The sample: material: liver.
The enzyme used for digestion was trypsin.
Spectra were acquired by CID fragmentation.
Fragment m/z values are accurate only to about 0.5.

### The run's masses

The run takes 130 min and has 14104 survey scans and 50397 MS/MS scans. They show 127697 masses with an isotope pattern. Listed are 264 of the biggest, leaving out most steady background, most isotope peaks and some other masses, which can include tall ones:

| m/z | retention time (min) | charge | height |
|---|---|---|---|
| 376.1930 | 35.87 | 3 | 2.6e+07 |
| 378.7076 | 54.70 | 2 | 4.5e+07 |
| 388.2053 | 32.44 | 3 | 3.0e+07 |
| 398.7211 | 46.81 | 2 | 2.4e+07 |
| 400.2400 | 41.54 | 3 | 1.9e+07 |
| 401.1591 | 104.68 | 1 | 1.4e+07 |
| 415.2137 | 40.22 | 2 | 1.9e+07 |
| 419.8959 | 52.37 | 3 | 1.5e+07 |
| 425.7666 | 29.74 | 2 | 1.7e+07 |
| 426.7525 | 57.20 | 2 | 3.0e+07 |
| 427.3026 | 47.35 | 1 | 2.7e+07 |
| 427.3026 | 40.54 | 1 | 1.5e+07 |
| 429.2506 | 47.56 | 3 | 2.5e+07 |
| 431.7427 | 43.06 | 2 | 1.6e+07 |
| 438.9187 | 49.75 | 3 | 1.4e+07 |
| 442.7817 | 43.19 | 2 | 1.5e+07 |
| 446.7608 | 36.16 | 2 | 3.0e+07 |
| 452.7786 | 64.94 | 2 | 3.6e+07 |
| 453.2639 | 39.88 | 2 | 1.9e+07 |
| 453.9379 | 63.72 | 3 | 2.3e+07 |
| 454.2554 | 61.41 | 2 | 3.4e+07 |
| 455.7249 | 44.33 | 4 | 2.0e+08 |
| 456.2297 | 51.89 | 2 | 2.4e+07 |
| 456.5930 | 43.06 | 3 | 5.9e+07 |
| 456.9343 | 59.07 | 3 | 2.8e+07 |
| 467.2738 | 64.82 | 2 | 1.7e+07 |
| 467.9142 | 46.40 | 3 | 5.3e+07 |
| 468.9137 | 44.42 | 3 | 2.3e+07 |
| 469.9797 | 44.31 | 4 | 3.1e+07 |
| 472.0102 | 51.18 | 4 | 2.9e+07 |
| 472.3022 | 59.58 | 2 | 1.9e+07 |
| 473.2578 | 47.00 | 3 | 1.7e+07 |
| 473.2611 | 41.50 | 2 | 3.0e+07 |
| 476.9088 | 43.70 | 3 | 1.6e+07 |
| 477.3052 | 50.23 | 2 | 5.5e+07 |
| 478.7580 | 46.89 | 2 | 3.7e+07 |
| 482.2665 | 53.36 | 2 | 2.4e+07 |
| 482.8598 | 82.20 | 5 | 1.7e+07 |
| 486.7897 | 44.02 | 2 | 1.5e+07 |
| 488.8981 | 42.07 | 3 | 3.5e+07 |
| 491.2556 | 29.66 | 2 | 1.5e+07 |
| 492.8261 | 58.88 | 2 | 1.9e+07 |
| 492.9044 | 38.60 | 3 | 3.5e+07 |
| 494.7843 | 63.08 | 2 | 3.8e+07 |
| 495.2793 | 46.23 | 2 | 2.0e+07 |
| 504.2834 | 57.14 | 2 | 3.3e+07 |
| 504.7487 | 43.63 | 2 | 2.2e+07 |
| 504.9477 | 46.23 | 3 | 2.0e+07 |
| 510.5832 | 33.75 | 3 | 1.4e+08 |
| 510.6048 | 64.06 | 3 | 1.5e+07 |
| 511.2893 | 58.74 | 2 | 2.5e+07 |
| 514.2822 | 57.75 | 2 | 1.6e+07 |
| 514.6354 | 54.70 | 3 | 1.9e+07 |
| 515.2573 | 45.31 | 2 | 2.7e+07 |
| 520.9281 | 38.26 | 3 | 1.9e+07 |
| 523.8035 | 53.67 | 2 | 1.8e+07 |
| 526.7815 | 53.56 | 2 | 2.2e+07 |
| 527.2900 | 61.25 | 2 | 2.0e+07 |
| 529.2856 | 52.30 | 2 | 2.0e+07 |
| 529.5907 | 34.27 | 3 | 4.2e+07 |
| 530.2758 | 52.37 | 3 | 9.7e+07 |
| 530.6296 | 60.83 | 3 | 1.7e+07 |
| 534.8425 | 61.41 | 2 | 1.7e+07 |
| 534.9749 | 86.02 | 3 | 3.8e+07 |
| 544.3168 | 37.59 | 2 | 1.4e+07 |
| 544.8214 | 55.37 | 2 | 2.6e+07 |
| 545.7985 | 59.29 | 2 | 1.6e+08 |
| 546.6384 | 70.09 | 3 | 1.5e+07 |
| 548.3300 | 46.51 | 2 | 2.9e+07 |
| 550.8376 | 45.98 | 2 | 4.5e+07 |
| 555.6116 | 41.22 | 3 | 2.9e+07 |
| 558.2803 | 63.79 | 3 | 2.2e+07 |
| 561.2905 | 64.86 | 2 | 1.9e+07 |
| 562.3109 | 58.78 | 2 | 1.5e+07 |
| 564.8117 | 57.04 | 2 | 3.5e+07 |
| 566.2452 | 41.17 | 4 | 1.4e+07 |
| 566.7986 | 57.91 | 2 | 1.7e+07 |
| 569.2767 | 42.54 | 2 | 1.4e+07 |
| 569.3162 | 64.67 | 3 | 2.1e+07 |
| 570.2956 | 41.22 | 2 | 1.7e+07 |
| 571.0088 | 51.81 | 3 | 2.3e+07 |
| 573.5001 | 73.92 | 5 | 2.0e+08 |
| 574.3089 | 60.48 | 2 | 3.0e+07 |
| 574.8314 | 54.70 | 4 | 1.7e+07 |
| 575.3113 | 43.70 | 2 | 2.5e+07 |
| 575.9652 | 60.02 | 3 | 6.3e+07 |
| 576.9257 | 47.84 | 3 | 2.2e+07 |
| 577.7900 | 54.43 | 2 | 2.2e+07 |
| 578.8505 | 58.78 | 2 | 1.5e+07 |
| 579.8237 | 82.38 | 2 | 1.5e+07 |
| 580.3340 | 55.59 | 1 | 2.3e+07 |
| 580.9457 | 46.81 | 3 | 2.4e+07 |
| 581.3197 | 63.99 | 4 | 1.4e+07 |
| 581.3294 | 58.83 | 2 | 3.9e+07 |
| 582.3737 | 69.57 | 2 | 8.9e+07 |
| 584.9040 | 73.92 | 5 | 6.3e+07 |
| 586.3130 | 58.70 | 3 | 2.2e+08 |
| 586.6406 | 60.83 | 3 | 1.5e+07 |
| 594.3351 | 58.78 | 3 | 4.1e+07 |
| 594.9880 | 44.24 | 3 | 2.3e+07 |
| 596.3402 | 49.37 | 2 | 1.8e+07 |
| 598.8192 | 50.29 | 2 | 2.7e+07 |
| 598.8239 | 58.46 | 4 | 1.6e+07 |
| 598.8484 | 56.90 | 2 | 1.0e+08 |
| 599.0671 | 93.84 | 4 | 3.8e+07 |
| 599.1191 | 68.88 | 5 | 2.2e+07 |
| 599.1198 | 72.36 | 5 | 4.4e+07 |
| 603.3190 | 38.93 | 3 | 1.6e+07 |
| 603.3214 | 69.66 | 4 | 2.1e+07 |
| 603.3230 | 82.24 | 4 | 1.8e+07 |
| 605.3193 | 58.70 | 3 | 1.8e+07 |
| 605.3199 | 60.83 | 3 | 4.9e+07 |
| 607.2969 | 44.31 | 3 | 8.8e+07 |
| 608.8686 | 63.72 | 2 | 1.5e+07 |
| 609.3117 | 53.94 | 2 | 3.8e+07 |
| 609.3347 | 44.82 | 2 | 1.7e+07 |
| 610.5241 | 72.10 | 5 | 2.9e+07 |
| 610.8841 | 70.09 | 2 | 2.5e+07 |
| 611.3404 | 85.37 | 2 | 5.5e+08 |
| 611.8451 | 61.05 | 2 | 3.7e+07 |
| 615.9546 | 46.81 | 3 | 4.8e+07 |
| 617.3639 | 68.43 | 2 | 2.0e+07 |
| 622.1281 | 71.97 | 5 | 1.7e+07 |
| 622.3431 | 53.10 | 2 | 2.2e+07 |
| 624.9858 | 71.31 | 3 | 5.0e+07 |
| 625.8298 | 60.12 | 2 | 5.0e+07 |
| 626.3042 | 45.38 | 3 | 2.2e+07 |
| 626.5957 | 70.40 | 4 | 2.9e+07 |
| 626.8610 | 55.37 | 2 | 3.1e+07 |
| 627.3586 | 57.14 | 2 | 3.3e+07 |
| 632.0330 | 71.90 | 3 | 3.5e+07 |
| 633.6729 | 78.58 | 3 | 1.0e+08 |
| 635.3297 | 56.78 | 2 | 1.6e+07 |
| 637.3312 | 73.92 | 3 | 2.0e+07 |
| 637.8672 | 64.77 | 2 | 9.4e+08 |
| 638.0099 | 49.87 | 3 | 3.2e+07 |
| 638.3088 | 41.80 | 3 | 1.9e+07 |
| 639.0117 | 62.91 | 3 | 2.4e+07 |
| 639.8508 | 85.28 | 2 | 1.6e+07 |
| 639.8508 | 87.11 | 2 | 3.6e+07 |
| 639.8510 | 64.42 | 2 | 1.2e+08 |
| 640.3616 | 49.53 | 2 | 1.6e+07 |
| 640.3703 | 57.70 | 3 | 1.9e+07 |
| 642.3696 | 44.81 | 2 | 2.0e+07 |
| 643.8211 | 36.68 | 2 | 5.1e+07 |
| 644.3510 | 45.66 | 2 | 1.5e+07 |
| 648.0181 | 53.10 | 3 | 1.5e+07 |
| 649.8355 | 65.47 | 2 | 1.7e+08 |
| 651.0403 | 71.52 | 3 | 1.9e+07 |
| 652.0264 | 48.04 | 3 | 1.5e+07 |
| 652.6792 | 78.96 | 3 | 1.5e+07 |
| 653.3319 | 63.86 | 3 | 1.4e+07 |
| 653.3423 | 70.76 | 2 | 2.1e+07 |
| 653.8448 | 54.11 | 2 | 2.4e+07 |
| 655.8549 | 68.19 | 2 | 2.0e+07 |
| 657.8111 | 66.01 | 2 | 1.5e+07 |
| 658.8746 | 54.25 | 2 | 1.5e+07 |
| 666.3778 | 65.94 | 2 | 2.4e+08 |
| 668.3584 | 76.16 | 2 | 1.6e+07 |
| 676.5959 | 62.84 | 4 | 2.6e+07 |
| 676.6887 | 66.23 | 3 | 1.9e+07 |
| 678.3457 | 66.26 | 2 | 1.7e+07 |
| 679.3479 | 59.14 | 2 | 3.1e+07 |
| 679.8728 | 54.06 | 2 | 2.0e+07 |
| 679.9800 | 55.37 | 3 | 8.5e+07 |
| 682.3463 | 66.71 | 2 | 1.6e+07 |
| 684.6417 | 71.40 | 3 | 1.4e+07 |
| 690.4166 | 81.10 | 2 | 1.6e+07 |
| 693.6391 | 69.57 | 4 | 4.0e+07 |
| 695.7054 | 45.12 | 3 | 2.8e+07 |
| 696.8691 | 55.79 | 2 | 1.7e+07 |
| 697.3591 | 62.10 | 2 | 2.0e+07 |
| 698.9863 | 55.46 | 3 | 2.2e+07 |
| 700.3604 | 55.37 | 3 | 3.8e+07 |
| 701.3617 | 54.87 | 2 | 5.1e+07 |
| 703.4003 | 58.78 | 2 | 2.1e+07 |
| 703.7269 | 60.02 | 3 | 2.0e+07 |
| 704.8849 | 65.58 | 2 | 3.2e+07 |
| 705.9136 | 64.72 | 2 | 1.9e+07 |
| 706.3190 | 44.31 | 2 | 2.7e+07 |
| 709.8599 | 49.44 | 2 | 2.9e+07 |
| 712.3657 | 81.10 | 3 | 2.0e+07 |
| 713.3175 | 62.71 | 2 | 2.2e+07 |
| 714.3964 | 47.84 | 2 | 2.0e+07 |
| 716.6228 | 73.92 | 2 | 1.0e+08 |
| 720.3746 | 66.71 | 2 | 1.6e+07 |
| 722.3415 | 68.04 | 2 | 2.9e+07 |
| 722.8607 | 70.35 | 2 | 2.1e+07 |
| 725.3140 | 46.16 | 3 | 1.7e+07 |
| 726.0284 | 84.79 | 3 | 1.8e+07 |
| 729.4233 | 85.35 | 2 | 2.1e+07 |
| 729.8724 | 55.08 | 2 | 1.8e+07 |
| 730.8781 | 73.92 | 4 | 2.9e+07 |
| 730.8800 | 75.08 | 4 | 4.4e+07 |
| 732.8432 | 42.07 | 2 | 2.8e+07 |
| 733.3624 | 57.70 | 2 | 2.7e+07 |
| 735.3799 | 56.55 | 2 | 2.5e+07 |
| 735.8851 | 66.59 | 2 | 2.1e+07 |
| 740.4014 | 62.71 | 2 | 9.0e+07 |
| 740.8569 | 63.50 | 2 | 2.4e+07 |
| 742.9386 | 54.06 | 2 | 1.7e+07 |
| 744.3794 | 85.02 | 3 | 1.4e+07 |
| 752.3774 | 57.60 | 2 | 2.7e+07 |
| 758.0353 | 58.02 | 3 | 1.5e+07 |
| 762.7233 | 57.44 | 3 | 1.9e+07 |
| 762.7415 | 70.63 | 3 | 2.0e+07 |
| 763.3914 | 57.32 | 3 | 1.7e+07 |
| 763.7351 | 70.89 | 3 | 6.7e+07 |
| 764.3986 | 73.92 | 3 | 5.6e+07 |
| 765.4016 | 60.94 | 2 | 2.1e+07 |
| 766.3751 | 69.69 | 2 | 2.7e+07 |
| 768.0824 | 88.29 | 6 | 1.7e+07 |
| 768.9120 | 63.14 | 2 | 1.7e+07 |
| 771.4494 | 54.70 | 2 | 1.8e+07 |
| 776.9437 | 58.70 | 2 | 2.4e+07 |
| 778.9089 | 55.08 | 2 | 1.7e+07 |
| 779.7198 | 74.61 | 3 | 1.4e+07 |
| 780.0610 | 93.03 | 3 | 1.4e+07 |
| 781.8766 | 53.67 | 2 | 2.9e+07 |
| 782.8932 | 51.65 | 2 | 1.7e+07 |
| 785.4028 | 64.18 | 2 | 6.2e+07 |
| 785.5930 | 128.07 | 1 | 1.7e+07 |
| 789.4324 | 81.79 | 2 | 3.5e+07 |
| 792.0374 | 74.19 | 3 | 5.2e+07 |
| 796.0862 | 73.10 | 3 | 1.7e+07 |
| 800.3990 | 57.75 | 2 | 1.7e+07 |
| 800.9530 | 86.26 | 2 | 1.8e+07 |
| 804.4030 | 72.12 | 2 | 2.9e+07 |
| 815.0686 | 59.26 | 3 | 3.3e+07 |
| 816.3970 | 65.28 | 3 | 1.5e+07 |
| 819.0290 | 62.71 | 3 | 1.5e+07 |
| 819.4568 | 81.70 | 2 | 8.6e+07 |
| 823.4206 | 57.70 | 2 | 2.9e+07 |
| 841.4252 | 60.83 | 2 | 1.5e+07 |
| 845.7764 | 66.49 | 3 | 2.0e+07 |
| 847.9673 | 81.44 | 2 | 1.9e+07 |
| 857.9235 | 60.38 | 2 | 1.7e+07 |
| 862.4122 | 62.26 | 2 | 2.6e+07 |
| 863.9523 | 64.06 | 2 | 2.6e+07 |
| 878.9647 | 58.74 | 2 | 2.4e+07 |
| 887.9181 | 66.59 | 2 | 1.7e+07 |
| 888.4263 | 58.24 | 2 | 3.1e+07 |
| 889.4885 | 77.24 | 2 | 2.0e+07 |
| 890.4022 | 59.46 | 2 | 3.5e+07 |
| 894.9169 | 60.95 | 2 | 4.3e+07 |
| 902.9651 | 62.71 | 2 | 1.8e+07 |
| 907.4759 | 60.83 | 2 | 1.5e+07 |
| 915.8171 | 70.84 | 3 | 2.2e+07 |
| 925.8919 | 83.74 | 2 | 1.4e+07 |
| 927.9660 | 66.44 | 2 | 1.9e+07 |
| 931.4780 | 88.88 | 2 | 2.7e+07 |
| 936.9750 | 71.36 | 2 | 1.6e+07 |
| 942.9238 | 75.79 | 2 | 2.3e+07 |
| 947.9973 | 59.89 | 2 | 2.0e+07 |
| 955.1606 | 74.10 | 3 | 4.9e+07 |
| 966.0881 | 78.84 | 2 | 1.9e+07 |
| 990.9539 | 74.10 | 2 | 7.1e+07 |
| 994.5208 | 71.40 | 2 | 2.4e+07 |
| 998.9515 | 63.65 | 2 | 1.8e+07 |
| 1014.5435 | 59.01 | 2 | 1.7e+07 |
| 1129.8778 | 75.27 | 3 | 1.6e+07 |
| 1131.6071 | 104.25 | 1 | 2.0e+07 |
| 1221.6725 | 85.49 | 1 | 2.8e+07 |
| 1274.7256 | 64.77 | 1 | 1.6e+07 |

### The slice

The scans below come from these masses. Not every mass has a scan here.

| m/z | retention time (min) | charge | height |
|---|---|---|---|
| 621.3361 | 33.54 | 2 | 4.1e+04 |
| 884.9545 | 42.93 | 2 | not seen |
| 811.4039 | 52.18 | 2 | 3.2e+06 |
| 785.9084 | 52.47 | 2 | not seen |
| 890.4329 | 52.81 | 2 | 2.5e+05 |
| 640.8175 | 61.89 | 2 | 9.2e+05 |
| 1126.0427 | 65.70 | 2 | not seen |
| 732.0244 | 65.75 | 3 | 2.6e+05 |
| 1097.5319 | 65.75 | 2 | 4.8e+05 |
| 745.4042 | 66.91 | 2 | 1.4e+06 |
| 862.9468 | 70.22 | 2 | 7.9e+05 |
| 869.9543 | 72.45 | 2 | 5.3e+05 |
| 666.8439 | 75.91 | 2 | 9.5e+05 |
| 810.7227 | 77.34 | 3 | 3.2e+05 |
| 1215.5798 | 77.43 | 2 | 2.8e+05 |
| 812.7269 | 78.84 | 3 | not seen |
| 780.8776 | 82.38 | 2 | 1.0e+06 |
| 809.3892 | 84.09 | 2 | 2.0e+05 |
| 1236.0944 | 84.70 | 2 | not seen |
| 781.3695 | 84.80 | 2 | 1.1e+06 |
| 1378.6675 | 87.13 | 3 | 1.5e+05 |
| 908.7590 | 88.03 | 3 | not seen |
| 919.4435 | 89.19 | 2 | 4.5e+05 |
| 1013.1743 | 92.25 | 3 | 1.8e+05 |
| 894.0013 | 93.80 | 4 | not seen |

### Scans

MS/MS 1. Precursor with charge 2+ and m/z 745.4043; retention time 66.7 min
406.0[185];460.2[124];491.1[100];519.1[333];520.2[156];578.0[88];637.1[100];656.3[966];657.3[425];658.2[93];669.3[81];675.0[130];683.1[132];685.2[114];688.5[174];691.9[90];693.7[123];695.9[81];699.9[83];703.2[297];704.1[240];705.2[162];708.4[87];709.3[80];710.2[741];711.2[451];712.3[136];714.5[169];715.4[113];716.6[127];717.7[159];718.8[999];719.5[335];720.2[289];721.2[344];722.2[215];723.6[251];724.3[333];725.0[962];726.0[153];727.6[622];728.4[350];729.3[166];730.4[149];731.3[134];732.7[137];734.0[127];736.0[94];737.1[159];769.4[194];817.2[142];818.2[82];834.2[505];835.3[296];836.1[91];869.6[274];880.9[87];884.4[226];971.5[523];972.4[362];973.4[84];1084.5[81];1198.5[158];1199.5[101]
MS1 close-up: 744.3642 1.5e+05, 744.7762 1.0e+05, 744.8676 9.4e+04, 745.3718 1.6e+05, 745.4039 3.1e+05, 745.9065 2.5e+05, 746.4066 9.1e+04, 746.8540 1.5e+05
Peaks accounted for: 460.2 y_4 | 656.3 y_6 +PV | 769.4 y_7 +I | 884.4 y_8 +D | 971.5 y_9 +S | 1084.5 y_10 +I | 1198.5 y_11 +N | 406.0 b_3 +[+57.0215]-SFN | 519.1 b_4 +I | 721.2 b_6 +SD | 834.2 b_7 +I | 703.2 b_6-H2O | 817.2 b_7-NH3 | 491.1 a_4 | 520.2 b_4 13C | 657.3 y_6 13C | 818.2 b_7-NH3 13C | 835.3 b_7 13C | 972.4 y_9 13C | 1199.5 y_11 13C
Leading candidate: [+57.0215]-SFNISDIPVTAIR
ID confidence: likely, 65%
Competing matches: none close

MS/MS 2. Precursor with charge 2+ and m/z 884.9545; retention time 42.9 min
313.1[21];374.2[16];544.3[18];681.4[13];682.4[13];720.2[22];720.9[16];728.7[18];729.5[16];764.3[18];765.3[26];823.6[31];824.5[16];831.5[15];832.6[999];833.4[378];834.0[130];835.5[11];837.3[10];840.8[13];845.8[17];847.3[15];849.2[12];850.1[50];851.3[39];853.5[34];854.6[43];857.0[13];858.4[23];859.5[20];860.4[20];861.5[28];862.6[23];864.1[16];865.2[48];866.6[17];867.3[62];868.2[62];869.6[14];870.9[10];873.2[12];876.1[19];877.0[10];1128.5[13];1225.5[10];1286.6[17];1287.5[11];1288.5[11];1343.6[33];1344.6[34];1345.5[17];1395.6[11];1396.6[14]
Peaks accounted for: 867.3 y_9 | 1343.6 y_14 | 313.1 b_3 +[+57.0215]-ALA | 1344.6 y_14 13C
Leading candidate: [+57.0215]-ALALGGTC[+57.0215]TGEHGIGLGK
ID confidence: unlikely, 35%
Competing matches: none close

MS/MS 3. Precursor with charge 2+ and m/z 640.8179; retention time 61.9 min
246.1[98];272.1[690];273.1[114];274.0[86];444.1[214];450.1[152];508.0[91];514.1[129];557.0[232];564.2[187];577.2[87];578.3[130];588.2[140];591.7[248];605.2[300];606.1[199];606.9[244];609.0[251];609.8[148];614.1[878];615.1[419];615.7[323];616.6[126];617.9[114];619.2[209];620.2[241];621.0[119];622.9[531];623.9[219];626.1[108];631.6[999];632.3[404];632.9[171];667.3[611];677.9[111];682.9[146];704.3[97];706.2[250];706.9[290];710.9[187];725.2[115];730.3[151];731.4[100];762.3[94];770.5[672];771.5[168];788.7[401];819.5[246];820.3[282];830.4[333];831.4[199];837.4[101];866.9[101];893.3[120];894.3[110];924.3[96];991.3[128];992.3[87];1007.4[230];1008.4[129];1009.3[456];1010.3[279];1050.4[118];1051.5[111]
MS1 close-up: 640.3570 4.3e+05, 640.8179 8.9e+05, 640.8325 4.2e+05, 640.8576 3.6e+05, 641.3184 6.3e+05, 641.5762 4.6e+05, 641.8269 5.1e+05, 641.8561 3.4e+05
Peaks accounted for: 272.1 y_2 +PR | 704.3 y_6 | 577.2 b_5 | 837.4 b_7 +FL | 1009.3 b_9 +GD | 706.2 b_6-H2O | 991.3 b_9-H2O | 444.1 y_4 or b_4-H2O | 819.5 y_7 or b_7-H2O | 631.6 p-H2O++ | 992.3 b_9-H2O 13C | 1010.3 b_9 13C
Leading candidate: [+57.0215]-FGTVDFLGDPR
ID confidence: possible, 55%
Competing matches: none close

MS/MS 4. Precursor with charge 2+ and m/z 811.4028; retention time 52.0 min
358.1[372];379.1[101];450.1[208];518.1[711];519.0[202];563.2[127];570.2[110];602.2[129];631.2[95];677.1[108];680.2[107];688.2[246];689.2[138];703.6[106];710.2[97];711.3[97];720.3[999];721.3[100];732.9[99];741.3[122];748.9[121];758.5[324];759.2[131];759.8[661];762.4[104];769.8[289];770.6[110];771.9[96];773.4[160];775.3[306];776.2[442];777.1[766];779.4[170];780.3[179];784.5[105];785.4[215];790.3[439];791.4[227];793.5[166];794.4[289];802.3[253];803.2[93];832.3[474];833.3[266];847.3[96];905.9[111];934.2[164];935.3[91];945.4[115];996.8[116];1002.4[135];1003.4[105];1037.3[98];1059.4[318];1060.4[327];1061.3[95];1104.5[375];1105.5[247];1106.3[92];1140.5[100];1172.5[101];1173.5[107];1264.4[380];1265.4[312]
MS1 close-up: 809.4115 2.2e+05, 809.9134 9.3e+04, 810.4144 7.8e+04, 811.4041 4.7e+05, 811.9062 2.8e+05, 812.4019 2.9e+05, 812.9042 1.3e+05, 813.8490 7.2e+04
Peaks accounted for: 358.1 y_3 +PNK | 518.1 y_4 +C[+57.0215] | 631.2 y_5 +I | 688.2 y_6 +G | 775.3 y_7 +S | 832.3 y_8 +G | 945.4 y_9 +L | 1002.4 y_10 +G | 1059.4 y_11 +G | 1172.5 y_12 +L | 379.1 b_3 +[+57.0215]-SAY | 450.1 b_4 +A | 563.2 b_5 +L | 677.1 b_7 +GG | 790.3 b_8 +L | 847.3 b_9 +G | 1104.5 b_12 +SGI | 1264.4 b_13 +C[+57.0215] | 602.2 b_6-H2O | 802.3 p-H2O++ | 519.0 y_4 13C | 689.2 y_6 13C | 791.4 b_8 13C | 833.3 y_8 13C | 1003.4 y_10 13C | 1105.5 b_12 13C | 1265.4 b_13 13C
Leading candidate: [+57.0215]-SAYALGGLGSGIC[+57.0215]PNK
ID confidence: likely, 75%
Competing matches: none close

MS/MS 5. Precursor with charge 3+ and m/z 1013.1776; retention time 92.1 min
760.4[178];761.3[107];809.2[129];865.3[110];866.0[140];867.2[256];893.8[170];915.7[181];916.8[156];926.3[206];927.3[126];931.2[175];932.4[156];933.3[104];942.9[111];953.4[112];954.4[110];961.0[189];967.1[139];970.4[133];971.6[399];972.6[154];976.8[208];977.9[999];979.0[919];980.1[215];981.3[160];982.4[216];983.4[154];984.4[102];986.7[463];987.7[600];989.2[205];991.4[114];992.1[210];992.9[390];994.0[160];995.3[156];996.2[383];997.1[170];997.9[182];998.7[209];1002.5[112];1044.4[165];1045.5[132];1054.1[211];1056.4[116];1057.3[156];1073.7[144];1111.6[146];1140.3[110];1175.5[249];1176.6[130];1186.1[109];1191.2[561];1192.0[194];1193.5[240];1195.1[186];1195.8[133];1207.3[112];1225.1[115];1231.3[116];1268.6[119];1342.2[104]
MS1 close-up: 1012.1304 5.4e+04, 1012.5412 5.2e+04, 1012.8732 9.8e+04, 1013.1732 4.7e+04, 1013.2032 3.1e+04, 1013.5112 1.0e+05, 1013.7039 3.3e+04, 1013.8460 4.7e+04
Peaks accounted for: 1044.4 y_8 | 1207.3 y_20++ | 926.3 b_8 | 809.2 b_14++ | 1054.1 b_18++ | 1111.6 b_19++ +D | 927.3 b_8 13C | 1045.5 y_8 13C
Leading candidate: SYAFRGPFPPVWNPITYLDNNNLWR
ID confidence: probable, 90%
Competing matches: none close

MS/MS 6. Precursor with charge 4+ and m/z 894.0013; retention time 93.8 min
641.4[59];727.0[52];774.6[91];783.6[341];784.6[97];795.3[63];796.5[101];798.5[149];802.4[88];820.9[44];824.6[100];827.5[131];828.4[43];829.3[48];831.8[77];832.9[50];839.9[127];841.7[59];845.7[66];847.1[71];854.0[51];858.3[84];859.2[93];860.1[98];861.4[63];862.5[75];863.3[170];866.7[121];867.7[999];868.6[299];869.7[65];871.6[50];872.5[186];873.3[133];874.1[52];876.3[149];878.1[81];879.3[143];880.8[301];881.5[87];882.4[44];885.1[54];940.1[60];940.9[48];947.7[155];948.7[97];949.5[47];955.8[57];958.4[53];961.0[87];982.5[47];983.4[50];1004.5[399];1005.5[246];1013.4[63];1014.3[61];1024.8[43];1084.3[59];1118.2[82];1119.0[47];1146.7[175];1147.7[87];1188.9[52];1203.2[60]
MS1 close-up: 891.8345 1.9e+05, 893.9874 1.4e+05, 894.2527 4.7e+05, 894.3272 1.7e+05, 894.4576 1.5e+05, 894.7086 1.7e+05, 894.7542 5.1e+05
Peaks accounted for: 796.5 y_7 | 1004.5 y_17++ | 1118.2 y_19++ +NI | 1146.7 y_20++ +G | 1203.2 y_21++ +I | 783.6 b_16++ | 839.9 b_17++ +L | 961.0 b_19++ +QI | 1188.9 b_23++ | 774.6 b_16-H2O++ | 827.5 b_9-H2O or y_14++
Leading candidate: GKLPPGPTPLPIIGNILQINVKDIC[+57.0215]QSFTNLSK
ID confidence: probable, 90%
Competing matches: none close

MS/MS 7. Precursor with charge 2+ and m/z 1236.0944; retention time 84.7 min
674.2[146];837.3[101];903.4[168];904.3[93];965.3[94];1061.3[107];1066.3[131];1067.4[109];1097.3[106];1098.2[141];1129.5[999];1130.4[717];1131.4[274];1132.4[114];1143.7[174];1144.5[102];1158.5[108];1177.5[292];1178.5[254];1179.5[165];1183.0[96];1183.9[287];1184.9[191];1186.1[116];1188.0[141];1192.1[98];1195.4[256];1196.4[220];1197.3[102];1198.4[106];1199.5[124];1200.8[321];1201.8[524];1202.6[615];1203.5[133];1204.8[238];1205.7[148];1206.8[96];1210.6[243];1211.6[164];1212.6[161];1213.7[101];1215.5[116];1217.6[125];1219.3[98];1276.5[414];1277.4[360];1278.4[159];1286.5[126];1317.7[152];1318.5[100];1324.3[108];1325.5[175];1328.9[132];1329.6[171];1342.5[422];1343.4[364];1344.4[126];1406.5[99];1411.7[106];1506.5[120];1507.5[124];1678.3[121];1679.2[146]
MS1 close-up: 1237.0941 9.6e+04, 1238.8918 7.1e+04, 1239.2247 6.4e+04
Peaks accounted for: 903.4 y_8 | 1129.5 y_10 +PE | 1276.5 y_11 +F | 674.2 b_6 | 837.3 b_7 +Y | 965.3 b_8 +Q | 1195.4 b_10 +TE | 1342.5 b_11 +F | 1177.5 b_10-H2O | 1325.5 b_11-NH3 | 904.3 y_8 13C | 1130.4 y_10 13C | 1196.4 b_10 13C | 1277.4 y_11 13C | 1343.4 b_11 13C
Leading candidate: [+57.0215]-DFLLGAYQTEFPEGPTEQLMK
ID confidence: unlikely, 35%
Competing matches: none close

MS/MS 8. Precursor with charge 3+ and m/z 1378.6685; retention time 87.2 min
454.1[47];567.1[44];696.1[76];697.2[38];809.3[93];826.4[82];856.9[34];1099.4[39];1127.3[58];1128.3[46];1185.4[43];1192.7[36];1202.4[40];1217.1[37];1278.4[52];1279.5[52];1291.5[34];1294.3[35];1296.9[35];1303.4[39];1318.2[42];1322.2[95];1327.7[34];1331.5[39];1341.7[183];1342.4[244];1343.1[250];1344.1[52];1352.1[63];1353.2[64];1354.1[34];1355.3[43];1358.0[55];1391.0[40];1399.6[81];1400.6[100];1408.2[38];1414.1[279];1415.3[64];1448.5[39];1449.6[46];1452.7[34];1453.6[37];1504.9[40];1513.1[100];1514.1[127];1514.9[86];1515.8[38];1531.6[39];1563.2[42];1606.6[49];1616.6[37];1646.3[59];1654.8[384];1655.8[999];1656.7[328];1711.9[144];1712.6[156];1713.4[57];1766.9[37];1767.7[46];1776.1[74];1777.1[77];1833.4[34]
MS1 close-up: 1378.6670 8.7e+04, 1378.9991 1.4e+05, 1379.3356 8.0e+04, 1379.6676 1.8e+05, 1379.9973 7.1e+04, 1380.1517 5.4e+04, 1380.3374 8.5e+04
Peaks accounted for: 1654.8 y_14 | 1711.9 y_15 +G | 1127.3 y_21++ | 1341.7 y_25++ | 1399.6 y_26++ +D | 1513.1 y_28++ +EV | 1776.1 y_33++ | 826.4 b_7 | 1452.7 b_13 | 1766.9 b_16 +PC[+57.0215]G | 454.1 b_4-NH3 | 809.3 y_23+++ or b_7-NH3 | 1453.6 b_13 13C
Leading candidate: QVQDLELPSVEVDPC[+57.0215]GDAQAAAEGAVLGLYEYDDLKQK
ID confidence: probable, 90%
Competing matches: none close

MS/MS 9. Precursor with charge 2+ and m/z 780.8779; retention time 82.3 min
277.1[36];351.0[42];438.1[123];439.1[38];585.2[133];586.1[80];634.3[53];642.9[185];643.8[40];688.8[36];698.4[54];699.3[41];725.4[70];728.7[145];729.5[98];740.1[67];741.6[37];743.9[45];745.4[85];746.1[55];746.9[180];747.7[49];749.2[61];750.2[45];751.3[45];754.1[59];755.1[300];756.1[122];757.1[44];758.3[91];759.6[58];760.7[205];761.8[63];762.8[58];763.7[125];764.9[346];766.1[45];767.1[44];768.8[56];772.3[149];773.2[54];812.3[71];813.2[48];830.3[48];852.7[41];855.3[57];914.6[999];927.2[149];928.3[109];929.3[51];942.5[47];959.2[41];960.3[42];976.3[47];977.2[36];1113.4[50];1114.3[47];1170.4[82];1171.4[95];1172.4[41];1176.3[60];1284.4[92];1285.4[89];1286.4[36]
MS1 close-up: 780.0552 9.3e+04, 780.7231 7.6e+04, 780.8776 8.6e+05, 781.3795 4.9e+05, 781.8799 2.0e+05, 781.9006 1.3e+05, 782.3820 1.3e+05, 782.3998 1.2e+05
Peaks accounted for: 351.0 y_3 +FGK | 438.1 y_4 +S | 585.2 y_5 +F | 698.4 y_6 +I | 812.3 y_7 +N | 927.2 y_8 +D | 1113.4 y_9 +W | 1170.4 y_10 +G | 1284.4 y_11 +N | 642.9 y_11++ | 277.1 b_2 +YL | 749.2 b_6 | 976.3 b_8 +NI | 959.2 b_8-NH3 | 439.1 y_4 13C | 813.2 y_7 13C | 928.3 y_8 13C | 977.2 b_8 13C | 1285.4 y_11 13C
Leading candidate: YLNGWDNIFSFGK
ID confidence: confident, 99%
Competing matches: none close

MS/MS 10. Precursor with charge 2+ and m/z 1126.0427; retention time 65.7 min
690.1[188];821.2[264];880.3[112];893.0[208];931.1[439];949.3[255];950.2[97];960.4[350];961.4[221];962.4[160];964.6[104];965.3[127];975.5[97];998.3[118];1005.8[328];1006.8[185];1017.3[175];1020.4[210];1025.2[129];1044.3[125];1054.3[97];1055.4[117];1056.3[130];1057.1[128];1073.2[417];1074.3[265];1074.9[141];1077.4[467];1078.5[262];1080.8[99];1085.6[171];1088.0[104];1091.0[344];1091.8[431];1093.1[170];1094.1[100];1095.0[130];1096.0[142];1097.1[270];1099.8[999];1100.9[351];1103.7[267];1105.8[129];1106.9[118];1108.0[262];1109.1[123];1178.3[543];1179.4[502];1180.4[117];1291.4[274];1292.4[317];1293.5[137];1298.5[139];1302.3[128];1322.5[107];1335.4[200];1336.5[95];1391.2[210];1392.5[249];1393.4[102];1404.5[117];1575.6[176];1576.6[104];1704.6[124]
Peaks accounted for: 690.1 y_6 | 821.2 y_7 +M | 949.3 y_8 +Q | 1020.4 y_9 +A | 1077.4 y_10 +G | 1178.3 y_11 +T | 1291.4 y_12 +I | 1404.5 y_13 +I | 1575.6 y_15 +GN | 1704.6 y_16 +E | 960.4 b_9 | 1073.2 b_10 +I | 1302.3 b_13 +TGA | 1055.4 b_10-H2O | 1056.3 b_10-NH3 | 950.2 y_8 13C | 961.4 b_9 13C | 1074.3 b_10 13C | 1078.5 y_10 13C | 1179.4 y_11 13C | 1576.6 y_15 13C
Leading candidate: [+57.0215]-GGDFLEGNIITGAQMSQVNSR
ID confidence: likely, 65%
Competing matches: none close

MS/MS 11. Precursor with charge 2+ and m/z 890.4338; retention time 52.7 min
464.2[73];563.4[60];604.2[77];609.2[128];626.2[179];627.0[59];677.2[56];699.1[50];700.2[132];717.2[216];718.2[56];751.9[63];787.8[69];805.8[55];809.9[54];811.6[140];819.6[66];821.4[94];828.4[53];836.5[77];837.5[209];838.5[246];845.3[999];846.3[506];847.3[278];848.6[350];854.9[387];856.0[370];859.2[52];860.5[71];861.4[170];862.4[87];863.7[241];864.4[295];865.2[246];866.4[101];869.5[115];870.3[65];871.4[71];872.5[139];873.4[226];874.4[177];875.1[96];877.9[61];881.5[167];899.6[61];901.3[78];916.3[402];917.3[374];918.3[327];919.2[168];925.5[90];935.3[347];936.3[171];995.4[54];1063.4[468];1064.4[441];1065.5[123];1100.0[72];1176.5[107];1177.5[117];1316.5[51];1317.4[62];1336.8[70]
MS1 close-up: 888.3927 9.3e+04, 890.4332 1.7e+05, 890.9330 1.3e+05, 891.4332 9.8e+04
Peaks accounted for: 464.2 y_4 | 563.4 y_5 +V | 677.2 y_6 +N | 845.3 y_8 +PA | 916.3 y_9 +A | 1063.4 y_10 +F | 1176.5 y_11 +I | 604.2 b_5 | 717.2 b_6 +I | 935.3 b_8 +FA | 1316.5 b_12 | 699.1 b_6-H2O | 881.5 p-H2O++ | 718.2 b_6 13C | 846.3 y_8 13C | 936.3 b_8 13C
Leading candidate: LGE[+57.0215]SC[+57.0215]IFAPANVTSEK
ID confidence: unlikely, 30%
Competing matches: [+57.0215]-LGESC[+57.0215]IFAPANVTSEK, unlikely, 20%
The site of the modification is ambiguous.

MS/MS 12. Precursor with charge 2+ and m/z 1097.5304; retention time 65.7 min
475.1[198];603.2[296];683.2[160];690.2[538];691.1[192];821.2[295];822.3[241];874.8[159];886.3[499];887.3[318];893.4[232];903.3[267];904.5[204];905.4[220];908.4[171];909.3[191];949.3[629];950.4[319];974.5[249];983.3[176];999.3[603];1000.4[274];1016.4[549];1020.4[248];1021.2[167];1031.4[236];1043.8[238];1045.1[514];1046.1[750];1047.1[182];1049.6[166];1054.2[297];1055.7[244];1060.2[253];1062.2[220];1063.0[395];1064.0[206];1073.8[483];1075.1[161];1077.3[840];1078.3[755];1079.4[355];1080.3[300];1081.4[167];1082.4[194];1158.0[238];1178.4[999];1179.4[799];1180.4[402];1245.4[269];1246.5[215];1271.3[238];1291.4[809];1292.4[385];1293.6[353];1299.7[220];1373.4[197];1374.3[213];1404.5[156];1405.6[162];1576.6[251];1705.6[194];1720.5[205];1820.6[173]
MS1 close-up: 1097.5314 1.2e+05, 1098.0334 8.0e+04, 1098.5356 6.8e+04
Peaks accounted for: 475.1 y_4 | 603.2 y_5 +Q | 690.2 y_6 +S | 821.2 y_7 +M | 949.3 y_8 +Q | 1020.4 y_9 +A | 1077.3 y_10 +G | 1178.4 y_11 +T | 1291.4 y_12 +I | 1404.5 y_13 +I | 909.3 y_17++ | 903.3 b_9 | 1016.4 b_10 +I | 1245.4 b_13 +TGA | 1031.4 y_19-H2O++ | 886.3 b_9-NH3 | 999.3 b_10-NH3 | 691.1 y_6 13C | 887.3 b_9-NH3 13C | 950.4 y_8 13C | 1000.4 b_10-NH3 13C | 1179.4 y_11 13C | 1246.5 b_13 13C | 1292.4 y_12 13C | 1405.6 y_13 13C
Leading candidate: GGDFLEGNIITGAQMSQVNSR
ID confidence: confident, 99%
Competing matches: none close

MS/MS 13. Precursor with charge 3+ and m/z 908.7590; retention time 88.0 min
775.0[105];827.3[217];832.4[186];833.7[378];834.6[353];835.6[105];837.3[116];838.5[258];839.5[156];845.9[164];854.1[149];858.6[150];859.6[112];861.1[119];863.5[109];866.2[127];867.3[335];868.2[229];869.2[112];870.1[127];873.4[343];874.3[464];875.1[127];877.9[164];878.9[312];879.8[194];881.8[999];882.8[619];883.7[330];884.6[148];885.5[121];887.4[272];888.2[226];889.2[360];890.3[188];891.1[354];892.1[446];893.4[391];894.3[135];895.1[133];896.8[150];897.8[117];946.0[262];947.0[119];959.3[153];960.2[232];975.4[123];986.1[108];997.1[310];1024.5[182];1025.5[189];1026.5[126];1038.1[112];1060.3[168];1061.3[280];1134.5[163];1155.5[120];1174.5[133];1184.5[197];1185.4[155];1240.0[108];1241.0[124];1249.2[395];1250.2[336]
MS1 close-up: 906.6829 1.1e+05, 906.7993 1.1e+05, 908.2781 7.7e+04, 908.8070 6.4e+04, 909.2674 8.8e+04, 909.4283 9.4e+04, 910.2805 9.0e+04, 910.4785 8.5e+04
Peaks accounted for: -
Leading candidate: unidentified

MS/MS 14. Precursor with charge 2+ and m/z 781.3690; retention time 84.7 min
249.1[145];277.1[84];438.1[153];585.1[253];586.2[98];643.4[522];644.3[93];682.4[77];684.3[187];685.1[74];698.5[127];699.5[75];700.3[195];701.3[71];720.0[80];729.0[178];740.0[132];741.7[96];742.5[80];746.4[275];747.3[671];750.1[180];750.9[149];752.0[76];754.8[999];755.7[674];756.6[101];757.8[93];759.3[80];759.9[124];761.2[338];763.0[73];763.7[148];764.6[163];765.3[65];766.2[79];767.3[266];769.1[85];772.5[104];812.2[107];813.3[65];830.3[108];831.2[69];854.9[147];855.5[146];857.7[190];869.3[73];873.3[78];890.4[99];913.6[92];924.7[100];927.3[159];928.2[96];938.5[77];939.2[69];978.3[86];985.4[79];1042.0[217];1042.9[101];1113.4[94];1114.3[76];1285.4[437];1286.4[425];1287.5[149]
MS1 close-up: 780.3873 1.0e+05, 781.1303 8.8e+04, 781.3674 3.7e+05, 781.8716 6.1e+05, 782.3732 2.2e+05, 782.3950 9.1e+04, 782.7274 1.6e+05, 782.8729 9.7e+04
Relative to scan 9, this peptide measures about 0.98 Da heavier. The peaks in common include scan 9's b_2, y_4, y_5, y_7, y_8 and y_9.
Peaks accounted for: 438.1 y_4 | 585.1 y_5 +F | 812.2 y_7 +NI | 927.3 y_8 +D | 1113.4 y_9 +W | 1285.4 y_11 +N[+0.9840]G | 643.4 y_11++ | 277.1 b_2 +YL | 750.1 b_6 | 249.1 a_2 | 772.5 p-H2O++ | 586.2 y_5 13C | 813.3 y_7 13C | 928.2 y_8 13C | 1114.3 y_9 13C | 1286.4 y_11 13C
Leading candidate: YLN[+0.9840]GWDNIFSFGK
ID confidence: probable, 90%
Competing matches: none close

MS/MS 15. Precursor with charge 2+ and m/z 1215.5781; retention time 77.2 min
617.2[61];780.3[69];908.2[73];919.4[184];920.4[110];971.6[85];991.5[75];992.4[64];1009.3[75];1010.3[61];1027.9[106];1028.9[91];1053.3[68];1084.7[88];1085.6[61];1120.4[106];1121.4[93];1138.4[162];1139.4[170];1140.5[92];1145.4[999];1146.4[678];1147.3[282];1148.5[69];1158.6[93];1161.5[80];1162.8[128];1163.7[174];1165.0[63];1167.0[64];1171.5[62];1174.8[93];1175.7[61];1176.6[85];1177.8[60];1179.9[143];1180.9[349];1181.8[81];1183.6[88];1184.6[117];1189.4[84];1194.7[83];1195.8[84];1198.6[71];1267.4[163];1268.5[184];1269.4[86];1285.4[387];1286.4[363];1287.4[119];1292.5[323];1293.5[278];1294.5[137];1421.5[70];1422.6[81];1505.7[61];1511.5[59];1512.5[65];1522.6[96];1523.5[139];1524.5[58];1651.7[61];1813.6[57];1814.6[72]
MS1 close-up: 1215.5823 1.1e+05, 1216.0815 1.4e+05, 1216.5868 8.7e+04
Peaks accounted for: 919.4 y_8 | 1145.4 y_10 +PE | 1292.5 y_11 +F | 1421.5 y_12 +E | 1522.6 y_13 +T | 1813.6 y_15 +YQ | 971.6 y_17++ +GA | 1027.9 y_18++ +L | 1084.7 y_19++ +L | 617.2 b_6 | 780.3 b_7 +Y | 1009.3 b_9 +QT | 1138.4 b_10 +E | 1285.4 b_11 +F | 1511.5 b_13 +PE | 1505.7 y_13-NH3 | 1120.4 b_10-H2O | 1267.4 b_11-H2O | 1268.5 b_11-NH3 | 920.4 y_8 13C | 1010.3 b_9 13C | 1146.4 y_10 13C | 1269.4 b_11-NH3 13C | 1286.4 b_11 13C | 1293.5 y_11 13C | 1512.5 b_13 13C | 1814.6 y_15 13C
Leading candidate: DFLLGAYQTEFPEGPTEQLM[+15.9949]K
ID confidence: confident, 99%
Competing matches: none close

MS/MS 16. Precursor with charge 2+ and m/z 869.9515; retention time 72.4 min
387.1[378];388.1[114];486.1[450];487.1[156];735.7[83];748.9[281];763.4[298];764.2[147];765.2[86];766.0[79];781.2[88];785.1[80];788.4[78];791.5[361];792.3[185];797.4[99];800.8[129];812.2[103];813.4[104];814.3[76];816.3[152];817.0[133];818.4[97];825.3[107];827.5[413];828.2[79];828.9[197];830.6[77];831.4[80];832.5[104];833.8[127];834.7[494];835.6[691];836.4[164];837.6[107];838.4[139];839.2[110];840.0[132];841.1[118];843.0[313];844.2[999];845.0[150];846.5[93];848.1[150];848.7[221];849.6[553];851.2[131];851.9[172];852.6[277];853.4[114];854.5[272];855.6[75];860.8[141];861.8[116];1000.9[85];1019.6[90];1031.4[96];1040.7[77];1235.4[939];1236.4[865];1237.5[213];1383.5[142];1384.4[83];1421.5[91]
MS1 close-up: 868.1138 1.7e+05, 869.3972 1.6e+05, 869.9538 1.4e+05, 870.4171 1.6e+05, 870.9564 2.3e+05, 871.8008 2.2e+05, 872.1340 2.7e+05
Peaks accounted for: -
Leading candidate: none found

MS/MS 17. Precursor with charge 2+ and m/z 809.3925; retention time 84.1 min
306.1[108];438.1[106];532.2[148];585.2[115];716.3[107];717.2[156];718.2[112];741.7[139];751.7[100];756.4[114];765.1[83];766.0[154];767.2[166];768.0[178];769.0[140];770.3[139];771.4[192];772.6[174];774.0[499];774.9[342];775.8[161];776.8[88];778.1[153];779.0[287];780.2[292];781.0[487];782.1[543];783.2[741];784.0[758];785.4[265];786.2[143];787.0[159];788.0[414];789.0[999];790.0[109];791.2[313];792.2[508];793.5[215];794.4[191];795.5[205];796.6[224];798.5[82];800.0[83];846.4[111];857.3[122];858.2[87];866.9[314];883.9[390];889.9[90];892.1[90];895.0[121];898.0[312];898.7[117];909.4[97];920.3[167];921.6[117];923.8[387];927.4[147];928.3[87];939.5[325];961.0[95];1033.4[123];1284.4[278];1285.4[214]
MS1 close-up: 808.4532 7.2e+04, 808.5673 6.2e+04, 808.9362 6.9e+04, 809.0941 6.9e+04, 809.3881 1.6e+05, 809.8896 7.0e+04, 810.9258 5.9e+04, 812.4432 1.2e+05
Peaks accounted for: 438.1 y_4 | 585.2 y_5 +F | 927.4 y_8 +DNI | 920.3 b_7 | 1033.4 b_8 +I | 795.5 y_7-NH3 | 306.1 a_2 | 928.3 y_8 13C
Leading candidate: [+57.0215]-YLNGWDNIFSFGK
ID confidence: unlikely, 30%
Competing matches: none close

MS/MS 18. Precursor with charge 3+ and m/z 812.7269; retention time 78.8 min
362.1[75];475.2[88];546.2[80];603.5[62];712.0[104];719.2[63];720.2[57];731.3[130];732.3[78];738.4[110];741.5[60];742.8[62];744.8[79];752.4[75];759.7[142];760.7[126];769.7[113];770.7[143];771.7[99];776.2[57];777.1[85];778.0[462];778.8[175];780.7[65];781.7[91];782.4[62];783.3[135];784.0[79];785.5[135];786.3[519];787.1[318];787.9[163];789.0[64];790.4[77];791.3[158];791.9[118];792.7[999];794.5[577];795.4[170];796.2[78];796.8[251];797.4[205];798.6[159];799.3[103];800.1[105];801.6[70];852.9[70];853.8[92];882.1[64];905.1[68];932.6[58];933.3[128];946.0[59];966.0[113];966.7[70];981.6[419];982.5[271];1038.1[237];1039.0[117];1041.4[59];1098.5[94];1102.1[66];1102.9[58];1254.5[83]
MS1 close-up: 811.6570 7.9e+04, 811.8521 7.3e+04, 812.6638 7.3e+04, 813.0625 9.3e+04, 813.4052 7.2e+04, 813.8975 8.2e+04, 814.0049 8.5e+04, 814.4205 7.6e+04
Peaks accounted for: 362.1 y_3 +QSK | 475.2 y_4 +I | 546.2 y_5 +A | 731.3 y_7 +GQ | 603.5 b_10++ | 796.8 b_13++ +EEE | 853.8 b_14++ +I | 882.1 b_15++ +G | 946.0 b_16++ +Q | 981.6 b_17++ +A | 1038.1 b_18++ +I | 1102.1 b_19++ +Q
Leading candidate: [+57.0215]-HVDTAYAYQVEEEIGQAIQSK
ID confidence: likely, 70%
Competing matches: none close

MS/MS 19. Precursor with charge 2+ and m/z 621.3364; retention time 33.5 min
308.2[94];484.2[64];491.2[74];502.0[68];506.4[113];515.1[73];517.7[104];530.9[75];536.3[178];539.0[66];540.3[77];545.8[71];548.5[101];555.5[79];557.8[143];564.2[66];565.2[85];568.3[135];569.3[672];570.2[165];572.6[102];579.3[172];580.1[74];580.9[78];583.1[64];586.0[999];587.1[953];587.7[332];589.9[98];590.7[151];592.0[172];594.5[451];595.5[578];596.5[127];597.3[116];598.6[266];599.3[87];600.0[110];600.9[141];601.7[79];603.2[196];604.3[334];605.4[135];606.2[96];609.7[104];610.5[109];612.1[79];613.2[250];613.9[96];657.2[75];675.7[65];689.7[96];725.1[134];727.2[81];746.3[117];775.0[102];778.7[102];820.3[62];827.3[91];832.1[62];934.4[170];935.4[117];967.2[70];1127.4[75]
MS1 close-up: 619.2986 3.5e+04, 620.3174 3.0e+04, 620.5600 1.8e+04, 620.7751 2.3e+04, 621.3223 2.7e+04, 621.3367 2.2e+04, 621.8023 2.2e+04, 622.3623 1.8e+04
Peaks accounted for: 934.4 y_8 | 536.3 y_9++ +H | 308.2 b_2 +[+57.0215]-IH | 569.3 b_4 +NF | 725.1 b_6 +GV | 599.3 y_5-NH3 | 570.2 b_4 13C | 935.4 y_8 13C
Leading candidate: [+57.0215]-IHNFGVIQEK
ID confidence: likely, 65%
Competing matches: none close

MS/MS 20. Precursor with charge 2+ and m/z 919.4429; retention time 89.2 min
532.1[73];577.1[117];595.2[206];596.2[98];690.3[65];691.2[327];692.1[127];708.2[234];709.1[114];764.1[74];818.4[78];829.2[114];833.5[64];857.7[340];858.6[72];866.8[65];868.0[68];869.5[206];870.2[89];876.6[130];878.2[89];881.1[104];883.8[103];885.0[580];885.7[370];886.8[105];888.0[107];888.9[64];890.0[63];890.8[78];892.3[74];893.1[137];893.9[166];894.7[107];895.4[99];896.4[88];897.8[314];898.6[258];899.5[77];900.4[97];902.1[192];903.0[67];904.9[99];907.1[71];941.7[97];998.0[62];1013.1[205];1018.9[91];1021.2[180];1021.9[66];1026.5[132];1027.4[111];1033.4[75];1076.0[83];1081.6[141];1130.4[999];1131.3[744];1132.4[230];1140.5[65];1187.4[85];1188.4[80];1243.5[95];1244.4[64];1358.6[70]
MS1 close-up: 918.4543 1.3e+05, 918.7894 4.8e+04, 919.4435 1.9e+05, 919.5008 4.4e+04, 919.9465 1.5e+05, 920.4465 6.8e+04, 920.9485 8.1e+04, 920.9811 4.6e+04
Peaks accounted for: -
Leading candidate: no reliable match

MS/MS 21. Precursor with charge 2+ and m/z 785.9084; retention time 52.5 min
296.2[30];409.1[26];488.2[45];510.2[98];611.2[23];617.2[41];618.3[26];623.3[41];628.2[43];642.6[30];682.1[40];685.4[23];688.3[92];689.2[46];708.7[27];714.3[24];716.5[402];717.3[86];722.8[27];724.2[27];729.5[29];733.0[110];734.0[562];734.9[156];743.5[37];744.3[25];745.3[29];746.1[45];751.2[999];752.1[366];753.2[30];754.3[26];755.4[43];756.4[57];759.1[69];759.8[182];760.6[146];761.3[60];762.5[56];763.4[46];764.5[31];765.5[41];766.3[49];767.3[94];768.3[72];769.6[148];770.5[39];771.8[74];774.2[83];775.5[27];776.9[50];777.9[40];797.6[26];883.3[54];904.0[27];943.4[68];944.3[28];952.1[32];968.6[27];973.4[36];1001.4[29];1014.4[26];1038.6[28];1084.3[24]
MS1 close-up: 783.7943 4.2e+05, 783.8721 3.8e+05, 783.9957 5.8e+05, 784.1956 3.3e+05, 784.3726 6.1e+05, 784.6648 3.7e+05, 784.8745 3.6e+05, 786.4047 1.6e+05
Peaks accounted for: 488.2 y_4 | 617.2 y_5 +E | 688.3 y_6 +A | 943.4 y_9 +GVV | 1014.4 y_10 +A | 628.2 b_6 | 883.3 b_9 +GVV | 611.2 b_6-NH3 | 766.3 b_8-H2O | 767.3 b_8-NH3 | 689.2 y_6 13C | 944.3 y_9 13C
Leading candidate: ANEELAGVVAEVQKN
ID confidence: possible, 45%
Competing matches: none close

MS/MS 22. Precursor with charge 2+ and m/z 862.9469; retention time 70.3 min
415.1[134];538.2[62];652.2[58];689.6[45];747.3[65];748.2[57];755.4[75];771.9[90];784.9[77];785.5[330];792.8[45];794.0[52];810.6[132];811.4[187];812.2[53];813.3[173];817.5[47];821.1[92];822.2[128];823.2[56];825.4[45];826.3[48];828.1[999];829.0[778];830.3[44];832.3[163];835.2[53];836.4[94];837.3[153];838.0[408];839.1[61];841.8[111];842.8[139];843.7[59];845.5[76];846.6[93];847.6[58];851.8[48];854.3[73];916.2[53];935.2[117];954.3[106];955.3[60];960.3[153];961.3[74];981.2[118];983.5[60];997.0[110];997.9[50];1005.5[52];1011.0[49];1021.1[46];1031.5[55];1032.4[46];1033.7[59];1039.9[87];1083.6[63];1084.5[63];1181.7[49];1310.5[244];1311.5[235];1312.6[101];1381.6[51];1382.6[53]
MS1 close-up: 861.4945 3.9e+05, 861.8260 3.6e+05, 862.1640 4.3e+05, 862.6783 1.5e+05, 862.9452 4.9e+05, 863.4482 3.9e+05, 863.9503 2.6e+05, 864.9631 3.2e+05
Peaks accounted for: 538.2 y_4 | 1310.5 y_11 | 1381.6 y_12 +A | 755.4 y_13++ +Q | 415.1 b_4 | 1311.5 y_11 13C | 1382.6 y_12 13C
Leading candidate: [+57.0215]-ASQAPSSFQLLYDLK
ID confidence: unlikely, 35%
Competing matches: none close

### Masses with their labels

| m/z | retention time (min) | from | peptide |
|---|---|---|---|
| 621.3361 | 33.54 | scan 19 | [+57.0215]-IHNFGVIQEK (uncertain) |
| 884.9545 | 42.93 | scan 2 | [+57.0215]-ALALGGTC[+57.0215]TGEHGIGLGK (only a guess) |
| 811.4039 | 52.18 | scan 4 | [+57.0215]-SAYALGGLGSGIC[+57.0215]PNK (uncertain) |
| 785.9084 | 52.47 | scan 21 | ANEELAGVVAEVQKN (only a guess) |
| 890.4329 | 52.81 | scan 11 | LGE[+57.0215]SC[+57.0215]IFAPANVTSEK (only a guess) |
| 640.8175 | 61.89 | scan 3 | [+57.0215]-FGTVDFLGDPR (uncertain) |
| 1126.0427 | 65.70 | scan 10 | [+57.0215]-GGDFLEGNIITGAQMSQVNSR (uncertain) |
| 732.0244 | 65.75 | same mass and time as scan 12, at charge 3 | GGDFLEGNIITGAQMSQVNSR |
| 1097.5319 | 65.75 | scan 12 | GGDFLEGNIITGAQMSQVNSR |
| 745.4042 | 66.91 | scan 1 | [+57.0215]-SFNISDIPVTAIR (uncertain) |
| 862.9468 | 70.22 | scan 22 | [+57.0215]-ASQAPSSFQLLYDLK (only a guess) |
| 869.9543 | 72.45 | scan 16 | not assigned |
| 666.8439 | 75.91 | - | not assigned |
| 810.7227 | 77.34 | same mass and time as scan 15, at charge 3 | DFLLGAYQTEFPEGPTEQLM[+15.9949]K |
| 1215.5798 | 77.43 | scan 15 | DFLLGAYQTEFPEGPTEQLM[+15.9949]K |
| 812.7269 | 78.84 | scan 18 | [+57.0215]-HVDTAYAYQVEEEIGQAIQSK (uncertain) |
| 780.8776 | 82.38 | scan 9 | YLNGWDNIFSFGK |
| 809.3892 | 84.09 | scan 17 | [+57.0215]-YLNGWDNIFSFGK (only a guess) |
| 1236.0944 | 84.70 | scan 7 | [+57.0215]-DFLLGAYQTEFPEGPTEQLMK (only a guess) |
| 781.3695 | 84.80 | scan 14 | YLN[+0.9840]GWDNIFSFGK |
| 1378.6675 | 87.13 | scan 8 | QVQDLELPSVEVDPC[+57.0215]GDAQAAAEGAVLGLYEYDDLKQK |
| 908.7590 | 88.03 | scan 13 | not assigned |
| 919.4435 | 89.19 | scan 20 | not assigned |
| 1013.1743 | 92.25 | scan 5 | SYAFRGPFPPVWNPITYLDNNNLWR |
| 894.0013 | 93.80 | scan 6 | GKLPPGPTPLPIIGNILQINVKDIC[+57.0215]QSFTNLSK |